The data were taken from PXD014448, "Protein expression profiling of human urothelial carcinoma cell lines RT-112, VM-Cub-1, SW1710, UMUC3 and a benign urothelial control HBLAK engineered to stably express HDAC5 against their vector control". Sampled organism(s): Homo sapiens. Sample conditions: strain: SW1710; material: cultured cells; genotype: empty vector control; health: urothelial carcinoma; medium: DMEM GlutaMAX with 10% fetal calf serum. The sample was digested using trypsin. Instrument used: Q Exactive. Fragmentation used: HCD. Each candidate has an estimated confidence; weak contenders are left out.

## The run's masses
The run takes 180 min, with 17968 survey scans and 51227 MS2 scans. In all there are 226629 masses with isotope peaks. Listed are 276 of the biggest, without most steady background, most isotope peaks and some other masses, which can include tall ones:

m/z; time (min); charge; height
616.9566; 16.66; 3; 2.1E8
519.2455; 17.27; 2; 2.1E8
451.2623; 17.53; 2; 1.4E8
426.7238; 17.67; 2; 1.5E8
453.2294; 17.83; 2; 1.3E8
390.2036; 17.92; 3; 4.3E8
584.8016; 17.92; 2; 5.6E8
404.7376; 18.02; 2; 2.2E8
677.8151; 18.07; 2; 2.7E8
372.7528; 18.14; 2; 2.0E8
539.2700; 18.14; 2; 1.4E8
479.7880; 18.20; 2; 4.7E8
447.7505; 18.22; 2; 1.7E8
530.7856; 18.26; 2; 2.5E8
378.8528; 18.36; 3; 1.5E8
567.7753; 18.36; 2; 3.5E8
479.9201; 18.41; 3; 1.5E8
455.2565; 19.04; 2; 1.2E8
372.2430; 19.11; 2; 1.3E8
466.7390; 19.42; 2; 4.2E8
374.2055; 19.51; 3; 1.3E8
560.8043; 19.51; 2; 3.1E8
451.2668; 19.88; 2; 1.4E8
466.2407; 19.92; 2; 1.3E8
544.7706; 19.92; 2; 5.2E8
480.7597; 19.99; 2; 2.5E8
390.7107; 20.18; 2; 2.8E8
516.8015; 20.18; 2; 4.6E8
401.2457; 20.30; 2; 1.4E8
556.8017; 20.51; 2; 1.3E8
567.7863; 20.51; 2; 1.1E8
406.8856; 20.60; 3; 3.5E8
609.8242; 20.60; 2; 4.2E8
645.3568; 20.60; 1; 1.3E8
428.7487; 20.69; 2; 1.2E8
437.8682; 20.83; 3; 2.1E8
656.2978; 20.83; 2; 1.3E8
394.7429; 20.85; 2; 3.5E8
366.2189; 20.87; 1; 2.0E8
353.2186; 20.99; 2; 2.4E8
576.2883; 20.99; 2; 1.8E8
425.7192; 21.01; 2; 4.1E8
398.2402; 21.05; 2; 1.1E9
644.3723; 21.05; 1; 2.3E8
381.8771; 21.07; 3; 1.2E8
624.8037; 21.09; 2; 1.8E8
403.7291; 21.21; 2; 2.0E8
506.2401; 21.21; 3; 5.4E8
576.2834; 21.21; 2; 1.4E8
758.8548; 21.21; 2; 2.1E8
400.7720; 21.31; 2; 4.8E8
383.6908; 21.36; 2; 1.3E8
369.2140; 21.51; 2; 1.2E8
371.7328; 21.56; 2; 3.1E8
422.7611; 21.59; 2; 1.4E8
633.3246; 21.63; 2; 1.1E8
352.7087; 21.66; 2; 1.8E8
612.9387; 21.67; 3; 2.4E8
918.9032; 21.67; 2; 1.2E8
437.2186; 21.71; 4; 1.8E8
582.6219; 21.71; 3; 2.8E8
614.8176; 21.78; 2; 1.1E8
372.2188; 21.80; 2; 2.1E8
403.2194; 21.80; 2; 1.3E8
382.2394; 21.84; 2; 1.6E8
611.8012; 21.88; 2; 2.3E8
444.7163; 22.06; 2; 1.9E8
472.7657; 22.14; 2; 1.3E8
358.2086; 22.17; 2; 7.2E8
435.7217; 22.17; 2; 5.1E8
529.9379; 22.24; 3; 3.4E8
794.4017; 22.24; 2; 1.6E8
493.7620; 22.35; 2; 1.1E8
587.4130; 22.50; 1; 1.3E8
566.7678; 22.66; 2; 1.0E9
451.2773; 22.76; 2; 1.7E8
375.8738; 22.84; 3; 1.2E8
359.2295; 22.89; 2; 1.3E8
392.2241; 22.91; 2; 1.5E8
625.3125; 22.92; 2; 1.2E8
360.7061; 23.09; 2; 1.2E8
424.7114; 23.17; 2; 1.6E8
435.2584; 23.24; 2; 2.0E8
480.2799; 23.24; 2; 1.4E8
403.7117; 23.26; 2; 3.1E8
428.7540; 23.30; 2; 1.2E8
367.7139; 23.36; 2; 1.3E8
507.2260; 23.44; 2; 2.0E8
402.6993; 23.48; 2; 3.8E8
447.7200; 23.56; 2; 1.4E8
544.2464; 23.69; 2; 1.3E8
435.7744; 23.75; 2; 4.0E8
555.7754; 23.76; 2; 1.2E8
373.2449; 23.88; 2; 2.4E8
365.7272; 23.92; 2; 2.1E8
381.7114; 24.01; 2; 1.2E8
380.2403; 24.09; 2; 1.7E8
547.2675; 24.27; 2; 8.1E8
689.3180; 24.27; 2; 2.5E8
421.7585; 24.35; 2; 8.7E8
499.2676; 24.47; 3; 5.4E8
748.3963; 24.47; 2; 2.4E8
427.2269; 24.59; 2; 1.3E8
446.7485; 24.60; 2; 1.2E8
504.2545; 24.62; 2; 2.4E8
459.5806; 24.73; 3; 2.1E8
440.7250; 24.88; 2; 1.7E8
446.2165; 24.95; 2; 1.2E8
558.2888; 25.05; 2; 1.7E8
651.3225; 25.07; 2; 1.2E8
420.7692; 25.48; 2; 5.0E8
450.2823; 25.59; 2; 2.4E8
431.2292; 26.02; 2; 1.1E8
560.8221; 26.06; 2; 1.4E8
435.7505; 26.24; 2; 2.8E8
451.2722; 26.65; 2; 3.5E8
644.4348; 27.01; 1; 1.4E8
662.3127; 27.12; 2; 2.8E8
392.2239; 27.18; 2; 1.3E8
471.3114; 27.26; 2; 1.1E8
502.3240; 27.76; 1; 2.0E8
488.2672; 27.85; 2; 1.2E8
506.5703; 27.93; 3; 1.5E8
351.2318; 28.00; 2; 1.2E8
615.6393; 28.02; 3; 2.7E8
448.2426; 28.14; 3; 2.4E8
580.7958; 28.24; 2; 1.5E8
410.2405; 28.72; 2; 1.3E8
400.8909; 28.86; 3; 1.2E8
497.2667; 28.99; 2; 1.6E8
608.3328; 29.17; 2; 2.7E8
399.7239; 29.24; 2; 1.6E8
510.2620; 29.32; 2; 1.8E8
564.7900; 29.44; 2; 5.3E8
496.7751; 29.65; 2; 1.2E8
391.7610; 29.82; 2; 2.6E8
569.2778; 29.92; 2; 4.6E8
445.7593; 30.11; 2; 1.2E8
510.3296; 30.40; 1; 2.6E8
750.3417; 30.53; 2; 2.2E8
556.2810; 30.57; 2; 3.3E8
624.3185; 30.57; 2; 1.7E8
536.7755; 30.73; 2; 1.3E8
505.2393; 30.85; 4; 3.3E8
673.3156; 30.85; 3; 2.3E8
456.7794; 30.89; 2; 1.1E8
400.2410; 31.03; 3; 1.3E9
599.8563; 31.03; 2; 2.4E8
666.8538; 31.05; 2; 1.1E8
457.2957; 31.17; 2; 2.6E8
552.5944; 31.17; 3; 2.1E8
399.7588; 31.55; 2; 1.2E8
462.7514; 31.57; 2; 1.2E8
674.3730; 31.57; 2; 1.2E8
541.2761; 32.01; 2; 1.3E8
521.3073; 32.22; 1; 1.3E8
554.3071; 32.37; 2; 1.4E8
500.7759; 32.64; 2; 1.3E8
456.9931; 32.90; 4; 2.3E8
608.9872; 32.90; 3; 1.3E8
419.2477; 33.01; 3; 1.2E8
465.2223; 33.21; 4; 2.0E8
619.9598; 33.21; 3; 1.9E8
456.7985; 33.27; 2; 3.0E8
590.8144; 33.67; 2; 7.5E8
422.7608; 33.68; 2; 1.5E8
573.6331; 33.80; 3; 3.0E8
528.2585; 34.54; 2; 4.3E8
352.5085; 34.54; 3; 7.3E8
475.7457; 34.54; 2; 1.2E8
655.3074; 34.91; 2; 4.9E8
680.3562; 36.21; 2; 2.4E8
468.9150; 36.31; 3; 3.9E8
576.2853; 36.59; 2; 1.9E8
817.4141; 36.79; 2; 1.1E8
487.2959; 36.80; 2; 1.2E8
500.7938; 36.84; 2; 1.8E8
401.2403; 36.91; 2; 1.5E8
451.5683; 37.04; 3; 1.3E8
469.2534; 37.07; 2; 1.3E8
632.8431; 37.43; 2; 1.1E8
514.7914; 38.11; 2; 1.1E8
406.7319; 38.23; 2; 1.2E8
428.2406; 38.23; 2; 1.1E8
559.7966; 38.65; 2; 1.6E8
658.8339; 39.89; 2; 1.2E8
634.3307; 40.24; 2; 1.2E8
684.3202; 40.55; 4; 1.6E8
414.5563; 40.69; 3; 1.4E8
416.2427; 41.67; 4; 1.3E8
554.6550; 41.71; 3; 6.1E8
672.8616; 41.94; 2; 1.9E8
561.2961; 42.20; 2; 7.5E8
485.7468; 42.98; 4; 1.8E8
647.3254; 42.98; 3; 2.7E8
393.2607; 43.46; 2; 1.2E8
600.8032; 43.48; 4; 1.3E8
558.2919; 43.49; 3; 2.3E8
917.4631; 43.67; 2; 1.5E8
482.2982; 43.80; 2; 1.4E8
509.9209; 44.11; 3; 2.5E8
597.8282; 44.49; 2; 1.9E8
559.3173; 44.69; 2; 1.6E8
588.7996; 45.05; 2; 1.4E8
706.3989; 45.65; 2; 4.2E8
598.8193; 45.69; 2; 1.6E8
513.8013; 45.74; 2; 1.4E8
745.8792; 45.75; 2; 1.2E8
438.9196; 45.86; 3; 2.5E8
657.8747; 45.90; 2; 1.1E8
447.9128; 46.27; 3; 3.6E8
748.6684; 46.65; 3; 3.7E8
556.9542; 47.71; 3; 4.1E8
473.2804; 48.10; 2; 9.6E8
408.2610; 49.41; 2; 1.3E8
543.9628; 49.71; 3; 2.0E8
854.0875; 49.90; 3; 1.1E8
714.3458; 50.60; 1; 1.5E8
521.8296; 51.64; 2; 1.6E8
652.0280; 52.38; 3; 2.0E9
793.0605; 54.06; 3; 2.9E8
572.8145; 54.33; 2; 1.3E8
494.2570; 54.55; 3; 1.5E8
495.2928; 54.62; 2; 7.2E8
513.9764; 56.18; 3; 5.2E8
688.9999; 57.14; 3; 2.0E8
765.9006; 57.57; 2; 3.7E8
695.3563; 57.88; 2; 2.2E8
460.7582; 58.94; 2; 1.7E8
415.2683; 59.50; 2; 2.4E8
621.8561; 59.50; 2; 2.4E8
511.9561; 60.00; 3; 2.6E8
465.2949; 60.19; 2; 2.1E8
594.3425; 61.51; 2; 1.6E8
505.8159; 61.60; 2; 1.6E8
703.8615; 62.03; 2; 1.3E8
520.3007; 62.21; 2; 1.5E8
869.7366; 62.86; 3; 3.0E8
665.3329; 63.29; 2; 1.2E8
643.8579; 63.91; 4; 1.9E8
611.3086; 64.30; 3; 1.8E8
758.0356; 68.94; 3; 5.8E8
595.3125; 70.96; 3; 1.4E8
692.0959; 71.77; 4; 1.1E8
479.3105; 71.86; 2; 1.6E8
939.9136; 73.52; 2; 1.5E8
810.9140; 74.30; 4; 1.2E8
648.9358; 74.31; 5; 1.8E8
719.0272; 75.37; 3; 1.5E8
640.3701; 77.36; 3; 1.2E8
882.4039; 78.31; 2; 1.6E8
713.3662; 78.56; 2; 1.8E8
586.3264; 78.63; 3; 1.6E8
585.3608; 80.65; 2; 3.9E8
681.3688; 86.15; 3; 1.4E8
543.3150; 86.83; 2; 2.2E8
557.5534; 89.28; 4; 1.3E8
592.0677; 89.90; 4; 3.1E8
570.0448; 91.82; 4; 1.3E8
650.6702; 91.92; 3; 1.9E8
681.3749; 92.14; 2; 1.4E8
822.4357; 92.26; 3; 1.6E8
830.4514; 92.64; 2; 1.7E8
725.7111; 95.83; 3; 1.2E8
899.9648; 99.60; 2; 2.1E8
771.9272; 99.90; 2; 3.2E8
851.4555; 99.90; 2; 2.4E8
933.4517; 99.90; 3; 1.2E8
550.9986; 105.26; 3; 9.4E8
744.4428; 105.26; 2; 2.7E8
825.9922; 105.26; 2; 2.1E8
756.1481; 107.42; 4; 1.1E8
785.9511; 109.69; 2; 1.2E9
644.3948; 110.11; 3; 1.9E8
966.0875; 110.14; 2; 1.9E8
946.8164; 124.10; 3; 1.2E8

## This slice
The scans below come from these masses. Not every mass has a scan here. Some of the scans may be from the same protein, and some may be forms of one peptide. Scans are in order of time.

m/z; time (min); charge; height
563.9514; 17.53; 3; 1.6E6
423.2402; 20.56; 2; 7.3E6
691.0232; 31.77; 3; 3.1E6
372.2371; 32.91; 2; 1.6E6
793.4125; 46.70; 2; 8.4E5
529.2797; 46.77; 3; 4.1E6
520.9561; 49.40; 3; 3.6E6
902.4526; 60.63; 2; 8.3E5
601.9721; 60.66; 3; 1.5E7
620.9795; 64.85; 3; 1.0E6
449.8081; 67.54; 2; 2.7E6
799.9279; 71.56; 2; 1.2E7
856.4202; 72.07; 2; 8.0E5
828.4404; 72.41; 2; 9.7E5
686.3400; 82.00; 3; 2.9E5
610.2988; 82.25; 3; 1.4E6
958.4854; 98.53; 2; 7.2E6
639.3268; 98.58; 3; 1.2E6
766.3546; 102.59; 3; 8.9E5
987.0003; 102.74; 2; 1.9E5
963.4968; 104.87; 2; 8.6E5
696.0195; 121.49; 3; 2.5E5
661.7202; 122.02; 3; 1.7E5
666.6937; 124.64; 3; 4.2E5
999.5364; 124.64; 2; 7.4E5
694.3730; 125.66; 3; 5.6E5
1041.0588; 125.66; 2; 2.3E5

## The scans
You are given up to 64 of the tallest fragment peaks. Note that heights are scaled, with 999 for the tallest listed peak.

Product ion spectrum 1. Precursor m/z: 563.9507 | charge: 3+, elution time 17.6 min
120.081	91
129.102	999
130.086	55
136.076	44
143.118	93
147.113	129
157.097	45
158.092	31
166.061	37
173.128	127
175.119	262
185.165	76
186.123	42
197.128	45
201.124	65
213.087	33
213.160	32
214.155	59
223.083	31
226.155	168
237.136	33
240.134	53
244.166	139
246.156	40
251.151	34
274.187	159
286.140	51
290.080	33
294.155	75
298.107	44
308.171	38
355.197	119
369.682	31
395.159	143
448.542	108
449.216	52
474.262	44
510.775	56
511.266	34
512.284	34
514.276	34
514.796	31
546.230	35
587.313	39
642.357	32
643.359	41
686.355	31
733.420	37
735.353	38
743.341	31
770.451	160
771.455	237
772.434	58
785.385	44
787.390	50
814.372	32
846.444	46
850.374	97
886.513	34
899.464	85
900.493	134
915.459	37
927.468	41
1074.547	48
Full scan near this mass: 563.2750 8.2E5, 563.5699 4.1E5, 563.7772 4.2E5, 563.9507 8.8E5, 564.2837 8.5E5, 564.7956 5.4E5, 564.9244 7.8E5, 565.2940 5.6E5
Fragment ions:
175.119 → y1+
846.444 → y6+
1074.547 → y8+
587.313 → y9++
157.097 → b2+
158.092 → y1-NH3+
129.102 → a2+
186.123 → a3+
Proposed peptide: VGGTSDVEVNEK[+57.0215]KDR - 15% or VGGTSDVEVNEKK[+57.0215]DR - 15% or VGGTSDVEVNE[+57.0215]KKDR - 5%
The peaks do not settle the modification site.
From: 60 kDa heat shock protein, mitochondrial (HSPD1, P10809), if the peptide is right

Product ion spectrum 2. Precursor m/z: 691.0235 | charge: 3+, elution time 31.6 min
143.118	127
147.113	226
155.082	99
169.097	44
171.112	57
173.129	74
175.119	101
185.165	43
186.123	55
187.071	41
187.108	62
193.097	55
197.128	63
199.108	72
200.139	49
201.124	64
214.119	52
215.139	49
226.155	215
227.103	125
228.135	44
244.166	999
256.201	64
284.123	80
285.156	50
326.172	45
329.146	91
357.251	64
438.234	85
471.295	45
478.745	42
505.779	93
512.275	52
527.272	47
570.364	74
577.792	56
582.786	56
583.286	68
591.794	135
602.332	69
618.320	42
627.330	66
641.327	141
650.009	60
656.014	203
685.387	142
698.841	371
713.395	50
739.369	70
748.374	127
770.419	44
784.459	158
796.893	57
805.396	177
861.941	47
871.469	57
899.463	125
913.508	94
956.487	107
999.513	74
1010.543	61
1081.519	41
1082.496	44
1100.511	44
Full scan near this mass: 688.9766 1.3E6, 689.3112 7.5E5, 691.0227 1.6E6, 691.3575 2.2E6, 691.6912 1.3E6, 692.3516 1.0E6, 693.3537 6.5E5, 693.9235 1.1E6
Fragment ions:
147.113 → y1+
244.166 → y2+
357.251 → y3+
471.295 → y4+
570.364 → y5+
685.387 → y6+
784.459 → y7+
913.508 → y8+
1010.543 → y9+
505.779 → y9++
627.330 → y12++
171.112 → b1+
438.234 → b8++
226.155 → y2-H2O+
618.320 → y12-H2O++
143.118 → a1+
284.123 → int EGP
326.172 → int PEV
329.146 → int DVN
Proposed peptide: [+57.0215]-ISMPGFKGEGPEVDVNLPK - 55% or ISMPGFK[+57.0215]GEGPEVDVNLPK - 5%
The peaks do not settle the modification site.
From: Neuroblast differentiation-associated protein AHNAK (AHNAK, Q09666), if the peptide is right

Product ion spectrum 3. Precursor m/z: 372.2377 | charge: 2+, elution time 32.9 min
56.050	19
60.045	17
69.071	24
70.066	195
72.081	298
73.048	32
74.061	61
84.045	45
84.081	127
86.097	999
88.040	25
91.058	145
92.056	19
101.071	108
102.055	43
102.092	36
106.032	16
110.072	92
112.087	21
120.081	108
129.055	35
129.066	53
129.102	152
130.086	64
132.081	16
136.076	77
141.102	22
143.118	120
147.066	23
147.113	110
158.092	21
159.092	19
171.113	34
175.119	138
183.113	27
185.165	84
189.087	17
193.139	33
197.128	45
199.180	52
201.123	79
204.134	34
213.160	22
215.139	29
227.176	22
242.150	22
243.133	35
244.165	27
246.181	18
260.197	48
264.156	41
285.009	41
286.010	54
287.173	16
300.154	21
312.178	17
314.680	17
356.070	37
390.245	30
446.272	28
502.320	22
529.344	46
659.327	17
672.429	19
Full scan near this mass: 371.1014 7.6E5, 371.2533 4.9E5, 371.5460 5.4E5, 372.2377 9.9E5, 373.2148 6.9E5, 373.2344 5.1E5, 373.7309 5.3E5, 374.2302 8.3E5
Fragment ions: none
Proposed peptide: not identified

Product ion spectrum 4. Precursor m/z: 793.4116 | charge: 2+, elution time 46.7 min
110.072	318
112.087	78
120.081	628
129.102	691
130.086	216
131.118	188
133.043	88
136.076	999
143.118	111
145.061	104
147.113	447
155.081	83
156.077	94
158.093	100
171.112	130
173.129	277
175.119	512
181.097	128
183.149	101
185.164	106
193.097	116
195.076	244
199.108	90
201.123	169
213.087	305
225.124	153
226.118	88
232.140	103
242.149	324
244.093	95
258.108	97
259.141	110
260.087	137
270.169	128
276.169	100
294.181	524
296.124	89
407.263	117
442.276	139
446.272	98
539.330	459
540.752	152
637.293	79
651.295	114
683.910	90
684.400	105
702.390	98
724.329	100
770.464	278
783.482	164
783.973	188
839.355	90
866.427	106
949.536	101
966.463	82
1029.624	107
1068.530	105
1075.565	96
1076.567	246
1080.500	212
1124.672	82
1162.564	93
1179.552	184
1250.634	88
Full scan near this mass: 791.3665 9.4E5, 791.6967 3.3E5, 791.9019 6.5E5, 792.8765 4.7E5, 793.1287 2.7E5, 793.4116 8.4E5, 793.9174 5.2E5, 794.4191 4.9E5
Fragment ions:
147.113 → y1+
294.181 → y2+
407.263 → y3+
949.536 → y8+
242.149 → b2+
637.293 → b5+
724.329 → b6+
1080.500 → b9+
540.752 → b9++
1179.552 → b10+
129.102 → y1-H2O+
130.086 → y1-NH3+
276.169 → y2-H2O+
225.124 → b2-NH3+
110.072 → H immonium
120.081 → F immonium
Proposed peptide: LQEEHSLQDVIFK - 99%
From: Endoplasmic reticulum-Golgi intermediate compartment protein 2 (ERGIC2, Q96RQ1)

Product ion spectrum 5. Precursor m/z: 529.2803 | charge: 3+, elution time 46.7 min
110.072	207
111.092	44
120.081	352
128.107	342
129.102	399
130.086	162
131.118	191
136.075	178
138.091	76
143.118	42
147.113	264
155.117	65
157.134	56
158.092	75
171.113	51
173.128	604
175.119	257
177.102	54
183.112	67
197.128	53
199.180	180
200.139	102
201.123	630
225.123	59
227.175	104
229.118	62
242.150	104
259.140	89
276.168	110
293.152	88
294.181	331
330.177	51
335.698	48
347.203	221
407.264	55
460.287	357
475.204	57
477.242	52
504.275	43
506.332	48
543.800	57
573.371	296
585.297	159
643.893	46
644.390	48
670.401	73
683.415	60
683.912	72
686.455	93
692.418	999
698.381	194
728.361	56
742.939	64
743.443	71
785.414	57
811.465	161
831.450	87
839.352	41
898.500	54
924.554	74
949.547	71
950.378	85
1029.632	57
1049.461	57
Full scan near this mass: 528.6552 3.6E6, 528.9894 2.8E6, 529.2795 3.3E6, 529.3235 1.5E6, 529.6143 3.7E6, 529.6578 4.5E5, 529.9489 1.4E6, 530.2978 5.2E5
The same neutral mass as scan 4, in a different charge state and at about the same time. Recurring here: that scan's b2+, y1+, y2+ and y3+.
Fragment ions:
147.113 → y1+
294.181 → y2+
407.264 → y3+
506.332 → y4+
543.800 → y9++
242.150 → b2+
129.102 → y1-H2O+
130.086 → y1-NH3+
728.361 → y12-NH3++
225.123 → b2-NH3+
110.072 → H immonium
120.081 → F immonium
Proposed peptide: LQEEHSLQDVIFK - 99%
From: Endoplasmic reticulum-Golgi intermediate compartment protein 2 (ERGIC2, Q96RQ1)
Further peaks fit a co-eluting peptide: VTPTRTEIIILATR, 3+, precursor 528.66. Ions: y1+ 175.119, b2+ 201.123, y2+ 276.168, y3+ 347.203, y4+ 460.287, y5+ 573.371, y6+ 686.455, b7+ 785.414, b8+ 898.500, y9+ 1029.632

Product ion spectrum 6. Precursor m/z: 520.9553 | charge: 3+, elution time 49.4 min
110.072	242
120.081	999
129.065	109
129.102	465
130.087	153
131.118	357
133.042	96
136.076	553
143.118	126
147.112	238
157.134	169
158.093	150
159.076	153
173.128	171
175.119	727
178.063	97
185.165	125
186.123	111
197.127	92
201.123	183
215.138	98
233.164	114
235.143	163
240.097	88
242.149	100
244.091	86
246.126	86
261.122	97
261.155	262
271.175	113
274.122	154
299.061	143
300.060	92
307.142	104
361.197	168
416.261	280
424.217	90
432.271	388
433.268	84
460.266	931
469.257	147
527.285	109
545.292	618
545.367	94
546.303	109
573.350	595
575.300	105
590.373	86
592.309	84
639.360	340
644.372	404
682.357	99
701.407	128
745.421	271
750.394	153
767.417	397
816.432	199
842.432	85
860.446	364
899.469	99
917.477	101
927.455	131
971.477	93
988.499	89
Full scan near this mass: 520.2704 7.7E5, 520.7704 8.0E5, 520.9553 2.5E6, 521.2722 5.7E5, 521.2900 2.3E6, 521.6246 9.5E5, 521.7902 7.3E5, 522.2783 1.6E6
Fragment ions:
175.119 → y1+
416.261 → y3+
644.372 → y5+
745.421 → y6+
860.446 → y7+
988.499 → y8+
361.197 → b3+
460.266 → b4+
573.350 → b5+
701.407 → b6+
816.432 → b7+
917.477 → b8+
158.093 → y1-NH3+
271.175 → y2-NH3+
842.432 → y7-H2O+
971.477 → y8-NH3+
899.469 → b8-H2O+
432.271 → a4+
173.128 → int TV-CO
201.123 → int TV
242.149 → int LQ
244.091 → int QD
120.081 → F immonium
Proposed peptide: RGFVLQDTVEQLR - 99%
From: Methionine--tRNA ligase, cytoplasmic (MARS1, P56192)

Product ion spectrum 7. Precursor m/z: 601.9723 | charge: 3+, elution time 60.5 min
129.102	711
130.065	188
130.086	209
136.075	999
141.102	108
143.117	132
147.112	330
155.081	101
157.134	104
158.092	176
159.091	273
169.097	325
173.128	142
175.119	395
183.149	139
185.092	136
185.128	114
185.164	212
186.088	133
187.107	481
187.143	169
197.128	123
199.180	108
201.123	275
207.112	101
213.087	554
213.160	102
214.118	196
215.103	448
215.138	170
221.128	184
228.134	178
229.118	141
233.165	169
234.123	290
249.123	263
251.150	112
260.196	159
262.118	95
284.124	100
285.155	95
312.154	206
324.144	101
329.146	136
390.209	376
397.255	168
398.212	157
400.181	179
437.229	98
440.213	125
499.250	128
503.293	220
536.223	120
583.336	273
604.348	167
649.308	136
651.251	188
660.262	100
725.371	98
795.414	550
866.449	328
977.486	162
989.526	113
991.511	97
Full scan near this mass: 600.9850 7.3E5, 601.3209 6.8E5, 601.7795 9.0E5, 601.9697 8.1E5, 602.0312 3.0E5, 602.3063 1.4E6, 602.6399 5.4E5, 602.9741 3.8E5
Fragment ions:
147.112 → y1+
260.196 → y2+
397.255 → y3+
583.336 → y4+
795.414 → y6+
398.212 → y6++
866.449 → y7+
215.103 → b2+
499.250 → b5+
129.102 → y1-H2O+
130.086 → y1-NH3+
977.486 → y8-NH3+
187.107 → a2+
284.124 → int APD
285.155 → int VNA
312.154 → int PDV
329.146 → int DVN
400.181 → int DVNA
437.229 → int WHL
440.213 → int PDVQ
536.223 → int PDWH
649.308 → int PDWHL
159.091 → W immonium
Proposed peptide: VDVNAPDVQAPDWHLK - 99%
From: Neuroblast differentiation-associated protein AHNAK (AHNAK, Q09666)

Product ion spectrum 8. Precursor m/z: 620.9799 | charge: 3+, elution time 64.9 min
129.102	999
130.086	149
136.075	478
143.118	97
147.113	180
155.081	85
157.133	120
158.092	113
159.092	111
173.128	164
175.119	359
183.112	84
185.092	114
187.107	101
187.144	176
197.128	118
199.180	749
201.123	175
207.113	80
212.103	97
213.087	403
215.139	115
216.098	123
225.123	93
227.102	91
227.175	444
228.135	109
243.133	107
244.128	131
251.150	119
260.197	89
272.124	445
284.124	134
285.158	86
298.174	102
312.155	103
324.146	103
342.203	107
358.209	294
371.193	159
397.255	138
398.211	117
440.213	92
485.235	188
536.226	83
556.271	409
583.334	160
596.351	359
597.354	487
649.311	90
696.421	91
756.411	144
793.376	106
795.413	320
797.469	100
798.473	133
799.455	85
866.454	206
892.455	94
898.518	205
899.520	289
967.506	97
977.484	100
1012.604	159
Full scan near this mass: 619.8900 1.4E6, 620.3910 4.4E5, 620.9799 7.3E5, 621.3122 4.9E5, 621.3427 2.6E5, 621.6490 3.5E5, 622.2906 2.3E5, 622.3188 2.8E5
Relative to scan 7, this peptide measures about 57.02 Da heavier. The peaks in common include scan 7's y1+, y2+, y3+, y4+, y6+, y6++ and y7+. Shifted by that mass: that scan's b2+ to 272.124, b5+ to 556.271.
Fragment ions:
147.113 → y1+
260.197 → y2+
397.255 → y3+
583.334 → y4+
795.413 → y6+
398.211 → y6++
866.454 → y7+
272.124 → b2+
371.193 → b3+
485.235 → b4+
556.271 → b5+
130.086 → y1-NH3+
129.102 → a1+
244.128 → a2+
284.124 → int APD
312.155 → int PDV
440.213 → int PDVQ
536.226 → int PDWH
649.311 → int PDWHL
159.092 → W immonium
Proposed peptide: [+57.0215]-VDVNAPDVQAPDWHLK - 75%
From: Neuroblast differentiation-associated protein AHNAK (AHNAK, Q09666), if the peptide is right

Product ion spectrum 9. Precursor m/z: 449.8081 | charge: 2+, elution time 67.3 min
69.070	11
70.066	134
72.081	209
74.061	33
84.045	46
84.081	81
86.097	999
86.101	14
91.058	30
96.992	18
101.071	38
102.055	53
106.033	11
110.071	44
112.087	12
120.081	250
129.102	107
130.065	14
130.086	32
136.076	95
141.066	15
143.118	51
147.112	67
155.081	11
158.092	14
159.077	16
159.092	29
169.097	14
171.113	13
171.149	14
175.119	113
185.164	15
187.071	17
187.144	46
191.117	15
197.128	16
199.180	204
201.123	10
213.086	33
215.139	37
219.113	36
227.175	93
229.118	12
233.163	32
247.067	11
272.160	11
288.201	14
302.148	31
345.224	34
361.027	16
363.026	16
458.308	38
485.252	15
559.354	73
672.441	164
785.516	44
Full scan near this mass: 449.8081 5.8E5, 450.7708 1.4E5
Fragment ions:
175.119 → y1+
288.201 → y2+
345.224 → y3+
458.308 → y4+
559.354 → y5+
672.441 → y6+
785.516 → y7+
227.175 → b2+
158.092 → y1-NH3+
199.180 → a2+
143.118 → int LG-CO
171.113 → int LG
187.144 → int LT-CO
197.128 → int LT-H2O
215.139 → int LT
272.160 → int TLG
74.061 → T immonium
86.097 → L/I immonium
112.087 → R-NH3 immonium
Proposed peptide: ILLTLGIR - 99%
From: Cell cycle and apoptosis regulator protein 2 (CCAR2, Q8N163)

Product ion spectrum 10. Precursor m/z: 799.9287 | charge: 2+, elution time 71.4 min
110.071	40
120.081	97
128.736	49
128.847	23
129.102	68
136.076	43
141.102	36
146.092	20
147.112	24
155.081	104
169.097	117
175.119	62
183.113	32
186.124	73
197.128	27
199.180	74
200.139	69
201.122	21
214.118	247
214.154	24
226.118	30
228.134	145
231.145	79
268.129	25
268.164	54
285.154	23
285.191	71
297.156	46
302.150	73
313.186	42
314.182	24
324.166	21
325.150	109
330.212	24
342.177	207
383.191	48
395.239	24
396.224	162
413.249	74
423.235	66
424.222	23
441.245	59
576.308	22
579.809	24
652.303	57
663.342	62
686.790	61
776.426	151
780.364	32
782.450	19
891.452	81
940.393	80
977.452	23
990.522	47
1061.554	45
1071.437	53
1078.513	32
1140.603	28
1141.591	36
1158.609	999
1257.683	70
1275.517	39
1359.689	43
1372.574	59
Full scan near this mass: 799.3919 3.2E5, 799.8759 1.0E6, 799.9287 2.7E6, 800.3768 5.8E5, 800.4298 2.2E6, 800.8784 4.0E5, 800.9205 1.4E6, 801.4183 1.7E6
Fragment ions:
175.119 → y1+
576.308 → y6+
663.342 → y7+
776.426 → y8+
891.452 → y9+
990.522 → y10+
1061.554 → y11+
1158.609 → y12+
579.809 → y12++
1257.683 → y13+
214.118 → b3+
342.177 → b4+
441.245 → b5+
1140.603 → y12-H2O+
1141.591 → y12-NH3+
324.166 → b4-H2O+
325.150 → b4-NH3+
423.235 → b5-H2O+
424.222 → b5-NH3+
186.124 → a3+
314.182 → a4+
413.249 → a5+
141.102 → int PA-CO
169.097 → int PA
183.113 → int IS-H2O
197.128 → int VP
200.139 → int VQ-CO
201.122 → int IS
228.134 → int VQ
268.164 → int VPA
285.154 → int GVQ
383.191 → int PAVD
396.224 → int QVPA
Proposed peptide: GGVQVPAVDISSSLGGR - 99%
From: Neuroblast differentiation-associated protein AHNAK (AHNAK, Q09666)
Further peaks fit a co-eluting peptide: IIPGFMC[+57.0215]QGGDFTR, 2+, precursor 799.88. Ions: y6+ 652.303, y7+ 780.364, y8+ 940.393, y9+ 1071.437, y11+ 1275.517, y12+ 1372.574

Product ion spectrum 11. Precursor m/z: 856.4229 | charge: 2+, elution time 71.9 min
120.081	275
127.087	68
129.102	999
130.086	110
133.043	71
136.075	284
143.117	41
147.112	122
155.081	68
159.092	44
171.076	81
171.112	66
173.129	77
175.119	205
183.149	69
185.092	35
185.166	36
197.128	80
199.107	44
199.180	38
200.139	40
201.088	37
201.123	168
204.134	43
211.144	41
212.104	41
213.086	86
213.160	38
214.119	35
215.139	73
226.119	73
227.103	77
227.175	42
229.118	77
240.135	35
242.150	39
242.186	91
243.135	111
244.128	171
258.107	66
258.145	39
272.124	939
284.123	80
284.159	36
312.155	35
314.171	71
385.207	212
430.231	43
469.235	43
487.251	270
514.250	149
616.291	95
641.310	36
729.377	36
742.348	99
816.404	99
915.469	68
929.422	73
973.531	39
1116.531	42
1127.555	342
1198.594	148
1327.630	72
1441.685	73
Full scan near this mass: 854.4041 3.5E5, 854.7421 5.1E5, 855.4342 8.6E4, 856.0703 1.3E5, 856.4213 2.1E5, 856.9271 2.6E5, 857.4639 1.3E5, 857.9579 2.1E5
Fragment ions:
147.112 → y1+
204.134 → y2+
430.231 → y4+
487.251 → y5+
616.291 → y6+
729.377 → y7+
816.404 → y8+
915.469 → y9+
1127.555 → y11+
1198.594 → y12+
1327.630 → y13+
272.124 → b2+
385.207 → b3+
514.250 → b4+
130.086 → y1-NH3+
469.235 → y5-H2O+
129.102 → a1+
244.128 → a2+
127.087 → int GP-CO
155.081 → int GP
173.129 → int SL-CO
185.092 → int PD-CO
199.107 → int PE-CO
201.088 → int EA
201.123 → int SL
213.086 → int PD
215.139 → int IE-CO
227.103 → int PE
229.118 → int DI
243.135 → int IE
284.123 → int APD
312.155 → int PDV
314.171 → int IEA
641.310 → int PDVSLE
Proposed peptide: [+57.0215]-VDIEAPDVSLEGPEGK - 75%
From: Neuroblast differentiation-associated protein AHNAK (AHNAK, Q09666), if the peptide is right

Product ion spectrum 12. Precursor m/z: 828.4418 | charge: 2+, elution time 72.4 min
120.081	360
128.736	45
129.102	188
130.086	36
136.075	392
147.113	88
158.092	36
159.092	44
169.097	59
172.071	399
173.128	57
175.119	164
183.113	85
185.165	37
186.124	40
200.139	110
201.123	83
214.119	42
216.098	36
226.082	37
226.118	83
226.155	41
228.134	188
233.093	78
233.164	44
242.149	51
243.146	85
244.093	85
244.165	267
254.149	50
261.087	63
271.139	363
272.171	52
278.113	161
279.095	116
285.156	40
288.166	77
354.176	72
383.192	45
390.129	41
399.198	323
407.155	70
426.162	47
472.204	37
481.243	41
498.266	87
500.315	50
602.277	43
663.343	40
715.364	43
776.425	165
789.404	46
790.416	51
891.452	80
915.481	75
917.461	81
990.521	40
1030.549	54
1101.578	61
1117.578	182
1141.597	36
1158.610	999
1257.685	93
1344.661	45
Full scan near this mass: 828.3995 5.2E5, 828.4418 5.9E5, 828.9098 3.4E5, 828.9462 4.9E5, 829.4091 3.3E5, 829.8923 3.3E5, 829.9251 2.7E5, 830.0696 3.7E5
Relative to scan 10, the neutral mass is about 57.03 Da heavier. Recurring here: scan 10's y1+, y7+, y8+, y9+, y10+, y12+ and y13+. Moved by the same mass: scan 10's b3+ to 271.139, b4+ to 399.198, b5+ to 498.266.
Fragment ions:
175.119 → y1+
663.343 → y7+
776.425 → y8+
891.452 → y9+
990.521 → y10+
1158.610 → y12+
1257.685 → y13+
172.071 → b2+
271.139 → b3+
399.198 → b4+
498.266 → b5+
158.092 → y1-NH3+
481.243 → b5-NH3+
243.146 → a3+
169.097 → int PA
173.128 → int IS-CO
183.113 → int IS-H2O
200.139 → int VQ-CO
201.123 → int IS
228.134 → int VQ
285.156 → int GVQ
383.192 → int PAVD
Proposed peptide: [+57.0215]-GGVQVPAVDISSSLGGR - 75%
From: Neuroblast differentiation-associated protein AHNAK (AHNAK, Q09666), if the peptide is right

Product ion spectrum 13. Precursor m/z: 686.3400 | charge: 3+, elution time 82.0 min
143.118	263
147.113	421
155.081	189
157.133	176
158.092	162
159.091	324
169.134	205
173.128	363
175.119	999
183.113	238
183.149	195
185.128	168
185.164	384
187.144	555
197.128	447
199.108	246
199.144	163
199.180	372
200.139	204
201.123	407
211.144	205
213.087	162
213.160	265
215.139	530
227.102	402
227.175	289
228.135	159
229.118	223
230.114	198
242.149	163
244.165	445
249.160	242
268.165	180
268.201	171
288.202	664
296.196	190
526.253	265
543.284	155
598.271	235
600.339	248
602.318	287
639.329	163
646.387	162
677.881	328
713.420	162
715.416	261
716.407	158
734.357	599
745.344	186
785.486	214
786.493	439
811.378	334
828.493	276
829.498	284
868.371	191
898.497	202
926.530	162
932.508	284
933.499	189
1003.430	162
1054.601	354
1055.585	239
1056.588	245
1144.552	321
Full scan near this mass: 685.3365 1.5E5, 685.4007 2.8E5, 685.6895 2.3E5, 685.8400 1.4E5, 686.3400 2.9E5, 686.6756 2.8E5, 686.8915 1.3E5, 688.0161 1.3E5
Fragment ions:
175.119 → y1+
288.202 → y2+
602.318 → y5+
715.416 → y6+
828.493 → y7+
1054.601 → y9+
598.271 → b6+
745.344 → b7+
1003.430 → b9+
158.092 → y1-NH3+
829.498 → y7+ iso1
Proposed peptide: [+57.0215]-GGHFAAFEEPELLAQDIR - 20% or GGH[+57.0215]FAAFEEPELLAQDIR - 15%
The peaks do not settle the modification site.
From: Epoxide hydrolase 1 (EPHX1, P07099), if the peptide is right

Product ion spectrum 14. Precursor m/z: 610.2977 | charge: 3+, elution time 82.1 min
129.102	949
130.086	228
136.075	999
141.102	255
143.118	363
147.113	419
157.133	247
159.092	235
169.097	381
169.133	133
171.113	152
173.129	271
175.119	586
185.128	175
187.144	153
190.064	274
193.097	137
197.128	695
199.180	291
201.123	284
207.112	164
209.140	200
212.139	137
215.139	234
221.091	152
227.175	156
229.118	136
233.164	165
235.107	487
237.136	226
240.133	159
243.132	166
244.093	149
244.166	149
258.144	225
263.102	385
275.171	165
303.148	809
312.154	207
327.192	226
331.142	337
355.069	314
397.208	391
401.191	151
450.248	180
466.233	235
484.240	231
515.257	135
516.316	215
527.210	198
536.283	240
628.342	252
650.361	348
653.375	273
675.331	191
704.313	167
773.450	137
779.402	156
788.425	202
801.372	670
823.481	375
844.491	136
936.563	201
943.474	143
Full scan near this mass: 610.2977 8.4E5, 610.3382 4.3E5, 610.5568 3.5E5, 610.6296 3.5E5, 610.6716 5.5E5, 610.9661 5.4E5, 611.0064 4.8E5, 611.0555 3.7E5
Fragment ions:
147.113 → y1+
275.171 → y2+
704.313 → y6+
801.372 → y7+
401.191 → y7++
331.142 → b2+
129.102 → y1-H2O+
130.086 → y1-NH3+
258.144 → y2-NH3+
190.064 → a1+
303.148 → a2+
Proposed peptide: [+57.0215]-C[+57.0215]IPALDSLTPANEDQK - 35%
From: 60 kDa heat shock protein, mitochondrial (HSPD1, P10809), if the peptide is right

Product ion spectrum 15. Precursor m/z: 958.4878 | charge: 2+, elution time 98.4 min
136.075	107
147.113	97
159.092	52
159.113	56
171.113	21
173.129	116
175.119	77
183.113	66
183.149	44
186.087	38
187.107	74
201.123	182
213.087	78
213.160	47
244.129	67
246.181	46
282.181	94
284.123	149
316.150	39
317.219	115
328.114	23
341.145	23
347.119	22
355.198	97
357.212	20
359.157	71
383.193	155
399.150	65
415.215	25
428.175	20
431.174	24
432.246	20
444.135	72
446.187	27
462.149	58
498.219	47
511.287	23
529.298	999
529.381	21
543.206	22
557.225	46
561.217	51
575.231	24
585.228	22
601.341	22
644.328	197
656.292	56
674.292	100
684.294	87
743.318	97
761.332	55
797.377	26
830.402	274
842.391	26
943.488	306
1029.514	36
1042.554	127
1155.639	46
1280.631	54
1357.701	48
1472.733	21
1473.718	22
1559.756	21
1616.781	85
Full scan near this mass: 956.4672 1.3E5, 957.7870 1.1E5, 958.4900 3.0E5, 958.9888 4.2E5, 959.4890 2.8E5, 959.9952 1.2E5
Fragment ions:
147.113 → y1+
246.181 → y2+
317.219 → y3+
432.246 → y4+
529.298 → y5+
644.328 → y6+
830.402 → y7+
943.488 → y8+
1042.554 → y9+
1155.639 → y10+
1357.701 → y12+
1472.733 → y13+
1559.756 → y14+
1616.781 → y15+
201.123 → b2+
357.212 → b4+
761.332 → b8+
415.215 → y4-NH3+
511.287 → y5-H2O+
183.113 → b2-H2O+
282.181 → b3-H2O+
743.318 → b8-H2O+
173.129 → a2+
159.113 → int SV-CO
171.113 → int AV
187.107 → int SV
213.087 → int DP
213.160 → int LV
244.129 → int SVG
284.123 → int PDA
316.150 → int SDL
328.114 → int DPD
347.119 → int GSDS
359.157 → int VGSD
383.193 → int PDAV
399.150 → int DPDA
431.174 → int DSDL
159.092 → W immonium
Proposed peptide: ISVGSDSDLVIWDPDAVK - 99%
From: Dihydropyrimidinase-related protein 3 (DPYSL3, Q14195)

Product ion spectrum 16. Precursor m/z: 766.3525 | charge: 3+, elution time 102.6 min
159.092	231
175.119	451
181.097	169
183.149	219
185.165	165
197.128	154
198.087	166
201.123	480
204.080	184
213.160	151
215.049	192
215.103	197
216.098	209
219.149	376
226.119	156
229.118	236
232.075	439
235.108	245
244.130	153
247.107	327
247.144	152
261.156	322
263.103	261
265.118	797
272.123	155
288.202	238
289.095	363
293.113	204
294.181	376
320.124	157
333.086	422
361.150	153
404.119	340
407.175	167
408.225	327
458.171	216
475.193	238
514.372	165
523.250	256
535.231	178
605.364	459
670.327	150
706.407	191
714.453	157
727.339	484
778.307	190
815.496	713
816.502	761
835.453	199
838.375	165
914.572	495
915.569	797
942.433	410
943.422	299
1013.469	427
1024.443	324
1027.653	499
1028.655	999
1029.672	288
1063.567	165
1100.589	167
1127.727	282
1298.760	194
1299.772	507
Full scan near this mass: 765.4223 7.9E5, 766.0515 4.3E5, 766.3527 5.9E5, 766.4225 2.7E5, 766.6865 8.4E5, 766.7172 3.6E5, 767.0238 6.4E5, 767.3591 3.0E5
Fragment ions:
261.156 → y2+
408.225 → y3+
523.250 → y4+
670.327 → y5+
727.339 → y6+
942.433 → y8+
1013.469 → y9+
247.144 → b2+
407.175 → b3+
535.231 → b4+
1024.443 → b9+
244.130 → y2-NH3+
838.375 → y7-NH3+
219.149 → a2+
320.124 → int GFD
Proposed peptide: FVC[+57.0215]QSSSIDFLASQGFDFNK - 90%
From: Poly(A)-specific ribonuclease PARN (PARN, O95453)

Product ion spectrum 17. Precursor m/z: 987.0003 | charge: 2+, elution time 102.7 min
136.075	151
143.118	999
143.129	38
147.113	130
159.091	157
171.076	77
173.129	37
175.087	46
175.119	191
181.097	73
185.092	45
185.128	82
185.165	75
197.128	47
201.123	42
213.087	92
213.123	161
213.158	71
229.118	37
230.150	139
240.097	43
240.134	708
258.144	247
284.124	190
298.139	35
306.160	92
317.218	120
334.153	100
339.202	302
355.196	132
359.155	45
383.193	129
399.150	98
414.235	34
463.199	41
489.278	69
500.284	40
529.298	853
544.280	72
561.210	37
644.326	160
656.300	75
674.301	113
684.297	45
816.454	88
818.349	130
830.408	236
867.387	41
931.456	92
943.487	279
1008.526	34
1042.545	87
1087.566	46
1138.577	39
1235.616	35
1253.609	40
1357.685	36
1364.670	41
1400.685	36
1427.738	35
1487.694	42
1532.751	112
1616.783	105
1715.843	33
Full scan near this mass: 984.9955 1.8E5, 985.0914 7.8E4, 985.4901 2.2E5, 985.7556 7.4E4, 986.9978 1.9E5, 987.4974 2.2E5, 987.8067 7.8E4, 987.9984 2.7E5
Relative to scan 15, this peptide measures about 57.03 Da heavier. Recurring here: scan 15's y3+, y5+, y6+, y7+, y8+, y9+, y12+ and y15+. Moved by the same mass: that scan's b2+ to 258.144, b4+ to 414.235, b8+ to 818.349.
Fragment ions:
147.113 → y1+
317.218 → y3+
529.298 → y5+
644.326 → y6+
830.408 → y7+
943.487 → y8+
1042.545 → y9+
1357.685 → y12+
1616.783 → y15+
1715.843 → y16+
258.144 → b2+
414.235 → b4+
818.349 → b8+
240.134 → b2-H2O+
339.202 → b3-H2O+
143.118 → a1+
230.150 → a2+
185.092 → int DP-CO
185.165 → int LV-CO
201.123 → int DL-CO
213.087 → int DP
213.158 → int LV
229.118 → int DL
284.124 → int PDA
359.155 → int VGSD
383.193 → int PDAV
399.150 → int DPDA
159.091 → W immonium
Proposed peptide: [+57.0215]-ISVGSDSDLVIWDPDAVK - 75%
From: Dihydropyrimidinase-related protein 3 (DPYSL3, Q14195), if the peptide is right

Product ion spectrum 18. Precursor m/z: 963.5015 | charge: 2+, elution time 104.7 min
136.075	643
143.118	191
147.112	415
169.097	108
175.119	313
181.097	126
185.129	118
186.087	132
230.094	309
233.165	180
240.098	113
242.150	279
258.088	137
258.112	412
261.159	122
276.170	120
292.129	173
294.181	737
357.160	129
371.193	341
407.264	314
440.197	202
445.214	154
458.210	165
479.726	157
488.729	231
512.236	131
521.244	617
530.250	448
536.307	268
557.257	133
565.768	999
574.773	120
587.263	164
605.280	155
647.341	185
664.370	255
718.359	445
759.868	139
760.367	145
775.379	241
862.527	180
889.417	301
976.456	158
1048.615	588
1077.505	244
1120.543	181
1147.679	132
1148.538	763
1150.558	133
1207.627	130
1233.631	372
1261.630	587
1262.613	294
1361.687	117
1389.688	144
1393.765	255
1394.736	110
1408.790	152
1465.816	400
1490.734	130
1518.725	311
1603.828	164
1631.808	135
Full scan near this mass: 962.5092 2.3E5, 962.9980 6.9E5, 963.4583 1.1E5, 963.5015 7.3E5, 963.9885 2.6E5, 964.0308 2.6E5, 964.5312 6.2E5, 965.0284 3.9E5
Fragment ions:
147.112 → y1+
294.181 → y2+
407.264 → y3+
536.307 → y4+
371.193 → b3+
1389.688 → b12+
1518.725 → b13+
759.868 → b13++
1631.808 → b14+
276.170 → y2-H2O+
647.341 → y5-H2O+
240.098 → b2-H2O+
1361.687 → a12+
1490.734 → a13+
1603.828 → a14+
760.367 → b13++ iso1
Proposed peptide: QELDDILKFGTEELFK as its M+1 isotope - 80%
From: Chromodomain-helicase-DNA-binding protein 4 (CHD4, Q14839) (or a close relative), if the peptide is right

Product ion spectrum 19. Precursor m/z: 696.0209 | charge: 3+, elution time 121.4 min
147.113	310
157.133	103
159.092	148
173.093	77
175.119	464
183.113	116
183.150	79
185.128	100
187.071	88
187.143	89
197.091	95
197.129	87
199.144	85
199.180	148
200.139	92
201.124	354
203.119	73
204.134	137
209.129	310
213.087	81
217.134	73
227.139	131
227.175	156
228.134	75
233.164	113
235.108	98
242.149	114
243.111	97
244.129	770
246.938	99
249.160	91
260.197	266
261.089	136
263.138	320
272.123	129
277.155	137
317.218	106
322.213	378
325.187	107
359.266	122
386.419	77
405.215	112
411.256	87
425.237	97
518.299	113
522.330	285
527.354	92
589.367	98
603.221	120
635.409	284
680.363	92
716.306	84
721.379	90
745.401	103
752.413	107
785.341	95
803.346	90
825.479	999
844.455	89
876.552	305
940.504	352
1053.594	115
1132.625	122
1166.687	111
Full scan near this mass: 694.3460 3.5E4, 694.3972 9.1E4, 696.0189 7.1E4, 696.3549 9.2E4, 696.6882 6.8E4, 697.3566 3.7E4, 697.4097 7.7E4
Fragment ions:
147.113 → y1+
260.197 → y2+
359.266 → y3+
522.330 → y4+
635.409 → y5+
876.552 → y8+
244.129 → b2+
603.221 → b5+
716.306 → b6+
803.346 → b7+
785.341 → b7-H2O+
242.149 → int GAI
Proposed peptide: DKDDELSFMEGAIIYVIK - 99%
From: Abl interactor 1 (ABI1, Q8IZP0)

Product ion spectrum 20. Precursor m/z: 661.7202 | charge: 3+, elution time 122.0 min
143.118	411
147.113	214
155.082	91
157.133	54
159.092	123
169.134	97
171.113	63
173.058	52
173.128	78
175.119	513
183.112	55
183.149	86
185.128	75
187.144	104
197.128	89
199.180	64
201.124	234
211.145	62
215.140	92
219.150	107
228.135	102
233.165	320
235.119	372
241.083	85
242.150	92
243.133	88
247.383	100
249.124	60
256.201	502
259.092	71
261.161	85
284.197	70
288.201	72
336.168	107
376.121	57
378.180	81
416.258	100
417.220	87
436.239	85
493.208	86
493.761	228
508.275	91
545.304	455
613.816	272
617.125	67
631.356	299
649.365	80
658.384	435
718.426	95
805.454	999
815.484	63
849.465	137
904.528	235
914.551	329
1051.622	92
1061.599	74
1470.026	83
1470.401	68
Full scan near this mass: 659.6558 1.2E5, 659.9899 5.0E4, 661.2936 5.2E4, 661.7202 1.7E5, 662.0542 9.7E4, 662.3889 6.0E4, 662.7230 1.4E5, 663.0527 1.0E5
Fragment ions:
175.119 → y1+
288.201 → y2+
416.258 → y3+
545.304 → y4+
658.384 → y5+
805.454 → y6+
904.528 → y7+
171.113 → b1+
284.197 → b2+
718.426 → b6+
914.551 → b8-H2O+
1061.599 → b9-H2O+
143.118 → a1+
256.201 → a2+
173.128 → int TV-CO
183.112 → int TV-H2O
183.149 → int IP-CO
187.144 → int LT-CO
197.128 → int LT-H2O
201.124 → int TV
211.145 → int IP
215.140 → int LT
233.165 → int FL-CO
235.119 → int PH
242.150 → int QL
243.133 → int LE
249.124 → int TF
261.161 → int FL
336.168 → int PHT
649.365 → int PHTVLT
Proposed peptide: [+57.0215]-LIPHTVLTFVFLEQLR - 85%
From: Mitochondrial dicarboxylate carrier (SLC25A10, Q9UBX3)

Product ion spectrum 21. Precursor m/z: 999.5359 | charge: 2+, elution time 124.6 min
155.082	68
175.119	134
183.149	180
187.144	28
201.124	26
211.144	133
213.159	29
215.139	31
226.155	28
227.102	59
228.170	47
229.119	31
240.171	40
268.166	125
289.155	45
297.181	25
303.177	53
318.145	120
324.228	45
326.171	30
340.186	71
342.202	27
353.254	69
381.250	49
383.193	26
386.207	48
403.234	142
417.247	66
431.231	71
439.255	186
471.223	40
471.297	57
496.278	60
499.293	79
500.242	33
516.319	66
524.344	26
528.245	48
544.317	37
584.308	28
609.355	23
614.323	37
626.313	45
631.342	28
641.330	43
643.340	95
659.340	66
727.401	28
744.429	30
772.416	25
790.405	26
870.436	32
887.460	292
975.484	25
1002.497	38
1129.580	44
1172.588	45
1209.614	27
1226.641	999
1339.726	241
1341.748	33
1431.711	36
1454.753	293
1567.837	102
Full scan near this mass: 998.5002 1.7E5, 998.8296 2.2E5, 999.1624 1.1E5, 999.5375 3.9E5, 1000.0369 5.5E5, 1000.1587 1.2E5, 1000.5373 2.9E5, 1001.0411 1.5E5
Fragment ions:
175.119 → y1+
417.247 → y3+
643.340 → y5+
790.405 → y6+
887.460 → y7+
1129.580 → y9+
1226.641 → y10+
1339.726 → y11+
1454.753 → y12+
1567.837 → y13+
318.145 → b3+
431.231 → b4+
544.317 → b5+
659.340 → b6+
626.313 → y5-NH3+
870.436 → y7-NH3+
1209.614 → y10-NH3+
641.330 → b6-H2O+
403.234 → a4+
516.319 → a5+
631.342 → a6+
155.082 → int GP
183.149 → int PL-CO
201.124 → int LD-CO
211.144 → int PL
227.102 → int PE
229.119 → int LD
268.166 → int GPL
324.228 → int PLL
326.171 → int DLP
340.186 → int LPE
342.202 → int LLD
381.250 → int GPLL
439.255 → int PLLD
471.223 → int PFPE
584.308 → int PELPF
Proposed peptide: YGPLLDLPELPFPELER - 99%
From: Remodeling and spacing factor 1 (RSF1, Q96T23)

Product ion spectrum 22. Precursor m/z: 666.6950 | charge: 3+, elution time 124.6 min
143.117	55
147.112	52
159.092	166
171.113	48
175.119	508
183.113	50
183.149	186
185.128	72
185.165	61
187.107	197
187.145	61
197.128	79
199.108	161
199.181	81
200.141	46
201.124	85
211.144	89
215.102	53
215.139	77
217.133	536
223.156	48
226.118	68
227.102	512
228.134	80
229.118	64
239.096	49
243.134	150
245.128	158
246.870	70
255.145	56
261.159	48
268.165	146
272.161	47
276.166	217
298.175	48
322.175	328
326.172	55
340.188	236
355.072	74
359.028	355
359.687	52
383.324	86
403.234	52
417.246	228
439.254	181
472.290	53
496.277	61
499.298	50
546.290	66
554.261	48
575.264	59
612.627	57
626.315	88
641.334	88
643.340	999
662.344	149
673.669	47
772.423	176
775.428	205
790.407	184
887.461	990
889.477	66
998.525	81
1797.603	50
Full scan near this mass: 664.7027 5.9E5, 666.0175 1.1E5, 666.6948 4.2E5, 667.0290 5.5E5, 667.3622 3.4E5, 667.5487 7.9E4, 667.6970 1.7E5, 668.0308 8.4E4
The same neutral mass as scan 21, at another charge and at about the same time. Recurring here: that scan's y1+, y3+, y5+, y6+ and y7+.
Fragment ions:
175.119 → y1+
417.246 → y3+
546.290 → y4+
643.340 → y5+
322.175 → y5++
790.407 → y6+
887.461 → y7+
772.423 → b7+
998.525 → b9+
626.315 → y5-NH3+
641.334 → b6-H2O+
183.149 → int PL-CO
199.108 → int PE-CO
201.124 → int LD-CO
211.144 → int PL
215.139 → int EL-CO
217.133 → int PF-CO
227.102 → int PE
229.118 → int LD
243.134 → int EL
245.128 → int PF
268.165 → int GPL
326.172 → int DLP
340.188 → int LPE
439.254 → int PLLD
Proposed peptide: YGPLLDLPELPFPELER - 99%
From: Remodeling and spacing factor 1 (RSF1, Q96T23)

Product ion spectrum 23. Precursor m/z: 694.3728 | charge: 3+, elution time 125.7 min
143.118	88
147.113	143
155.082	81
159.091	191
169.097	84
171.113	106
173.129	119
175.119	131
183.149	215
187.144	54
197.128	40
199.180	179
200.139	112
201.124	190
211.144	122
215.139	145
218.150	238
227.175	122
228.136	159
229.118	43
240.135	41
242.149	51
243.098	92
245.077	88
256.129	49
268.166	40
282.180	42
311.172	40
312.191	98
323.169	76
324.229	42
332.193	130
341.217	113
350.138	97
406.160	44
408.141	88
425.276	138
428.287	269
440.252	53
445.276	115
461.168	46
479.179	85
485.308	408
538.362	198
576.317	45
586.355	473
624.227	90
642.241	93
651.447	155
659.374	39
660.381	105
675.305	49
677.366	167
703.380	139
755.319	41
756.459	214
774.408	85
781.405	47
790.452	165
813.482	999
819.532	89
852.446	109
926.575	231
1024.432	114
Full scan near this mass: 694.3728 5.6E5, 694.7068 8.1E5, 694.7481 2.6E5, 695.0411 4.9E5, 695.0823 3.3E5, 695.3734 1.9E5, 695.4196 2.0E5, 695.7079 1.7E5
Fragment ions:
147.113 → y1+
218.150 → y2+
428.287 → y4+
485.308 → y5+
586.355 → y6+
756.459 → y8+
813.482 → y9+
926.575 → y10+
201.124 → b2+
755.319 → b6+
200.139 → y2-H2O+
341.217 → y7-H2O++
1024.432 → b8-H2O+
173.129 → a2+
143.118 → int IG-CO
155.082 → int GP
171.113 → int IG
183.149 → int PI-CO
187.144 → int TL-CO
197.128 → int TL-H2O
199.180 → int LI-CO
211.144 → int PI
215.139 → int TL
227.175 → int LI
228.136 → int IGG
245.077 → int DE
256.129 → int TGP
268.166 → int GPI
282.180 → int PIA
408.141 → int DEY
479.179 → int SFDE
159.091 → W immonium
Proposed peptide: ISFDEYWTLIGGITGPIAK - 99%
From: Protein S100-A16 (S100A16, Q96FQ6)

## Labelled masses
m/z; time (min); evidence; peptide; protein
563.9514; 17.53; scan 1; VGGTSDVEVNEK[+57.0215]KDR (only a guess); HSPD1, if the peptide is right
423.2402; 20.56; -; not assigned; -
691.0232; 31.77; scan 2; [+57.0215]-ISMPGFKGEGPEVDVNLPK (uncertain); AHNAK, if the peptide is right
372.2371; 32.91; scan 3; not assigned; -
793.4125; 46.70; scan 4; LQEEHSLQDVIFK; ERGIC2
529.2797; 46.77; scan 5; LQEEHSLQDVIFK; ERGIC2
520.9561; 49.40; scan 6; RGFVLQDTVEQLR; MARS1
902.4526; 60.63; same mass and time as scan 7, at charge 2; VDVNAPDVQAPDWHLK; AHNAK
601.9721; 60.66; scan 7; VDVNAPDVQAPDWHLK; AHNAK
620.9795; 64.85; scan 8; [+57.0215]-VDVNAPDVQAPDWHLK (uncertain); AHNAK, if the peptide is right
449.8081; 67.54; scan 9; ILLTLGIR; CCAR2
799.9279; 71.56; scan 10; GGVQVPAVDISSSLGGR; AHNAK
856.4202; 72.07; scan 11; [+57.0215]-VDIEAPDVSLEGPEGK (uncertain); AHNAK, if the peptide is right
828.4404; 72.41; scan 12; [+57.0215]-GGVQVPAVDISSSLGGR (uncertain); AHNAK, if the peptide is right
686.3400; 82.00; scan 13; [+57.0215]-GGHFAAFEEPELLAQDIR (only a guess); EPHX1, if the peptide is right
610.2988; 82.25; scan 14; [+57.0215]-C[+57.0215]IPALDSLTPANEDQK (only a guess); HSPD1, if the peptide is right
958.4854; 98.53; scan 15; ISVGSDSDLVIWDPDAVK; DPYSL3
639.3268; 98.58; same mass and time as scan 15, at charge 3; ISVGSDSDLVIWDPDAVK; DPYSL3
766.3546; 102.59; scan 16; FVC[+57.0215]QSSSIDFLASQGFDFNK; PARN
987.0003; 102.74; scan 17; [+57.0215]-ISVGSDSDLVIWDPDAVK (uncertain); DPYSL3, if the peptide is right
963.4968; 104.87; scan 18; QELDDILKFGTEELFK as its M+1 isotope (uncertain); CHD4 (or a close relative), if the peptide is right
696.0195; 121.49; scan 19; DKDDELSFMEGAIIYVIK; ABI1
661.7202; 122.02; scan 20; [+57.0215]-LIPHTVLTFVFLEQLR; SLC25A10
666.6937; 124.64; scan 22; YGPLLDLPELPFPELER; RSF1
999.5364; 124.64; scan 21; YGPLLDLPELPFPELER; RSF1
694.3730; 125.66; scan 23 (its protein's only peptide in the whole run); ISFDEYWTLIGGITGPIAK; S100A16 (rests on one peptide)
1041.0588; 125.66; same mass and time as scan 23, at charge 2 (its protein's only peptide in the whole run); ISFDEYWTLIGGITGPIAK; S100A16 (rests on one peptide)

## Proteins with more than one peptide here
- Scans 7 and 10: 2 peptides of Neuroblast differentiation-associated protein AHNAK (AHNAK, Q09666). These scans cover residues 271-287 and 2494-2509 of its 5890 residues. Scans 2, 8, 11 and 12 may belong here too.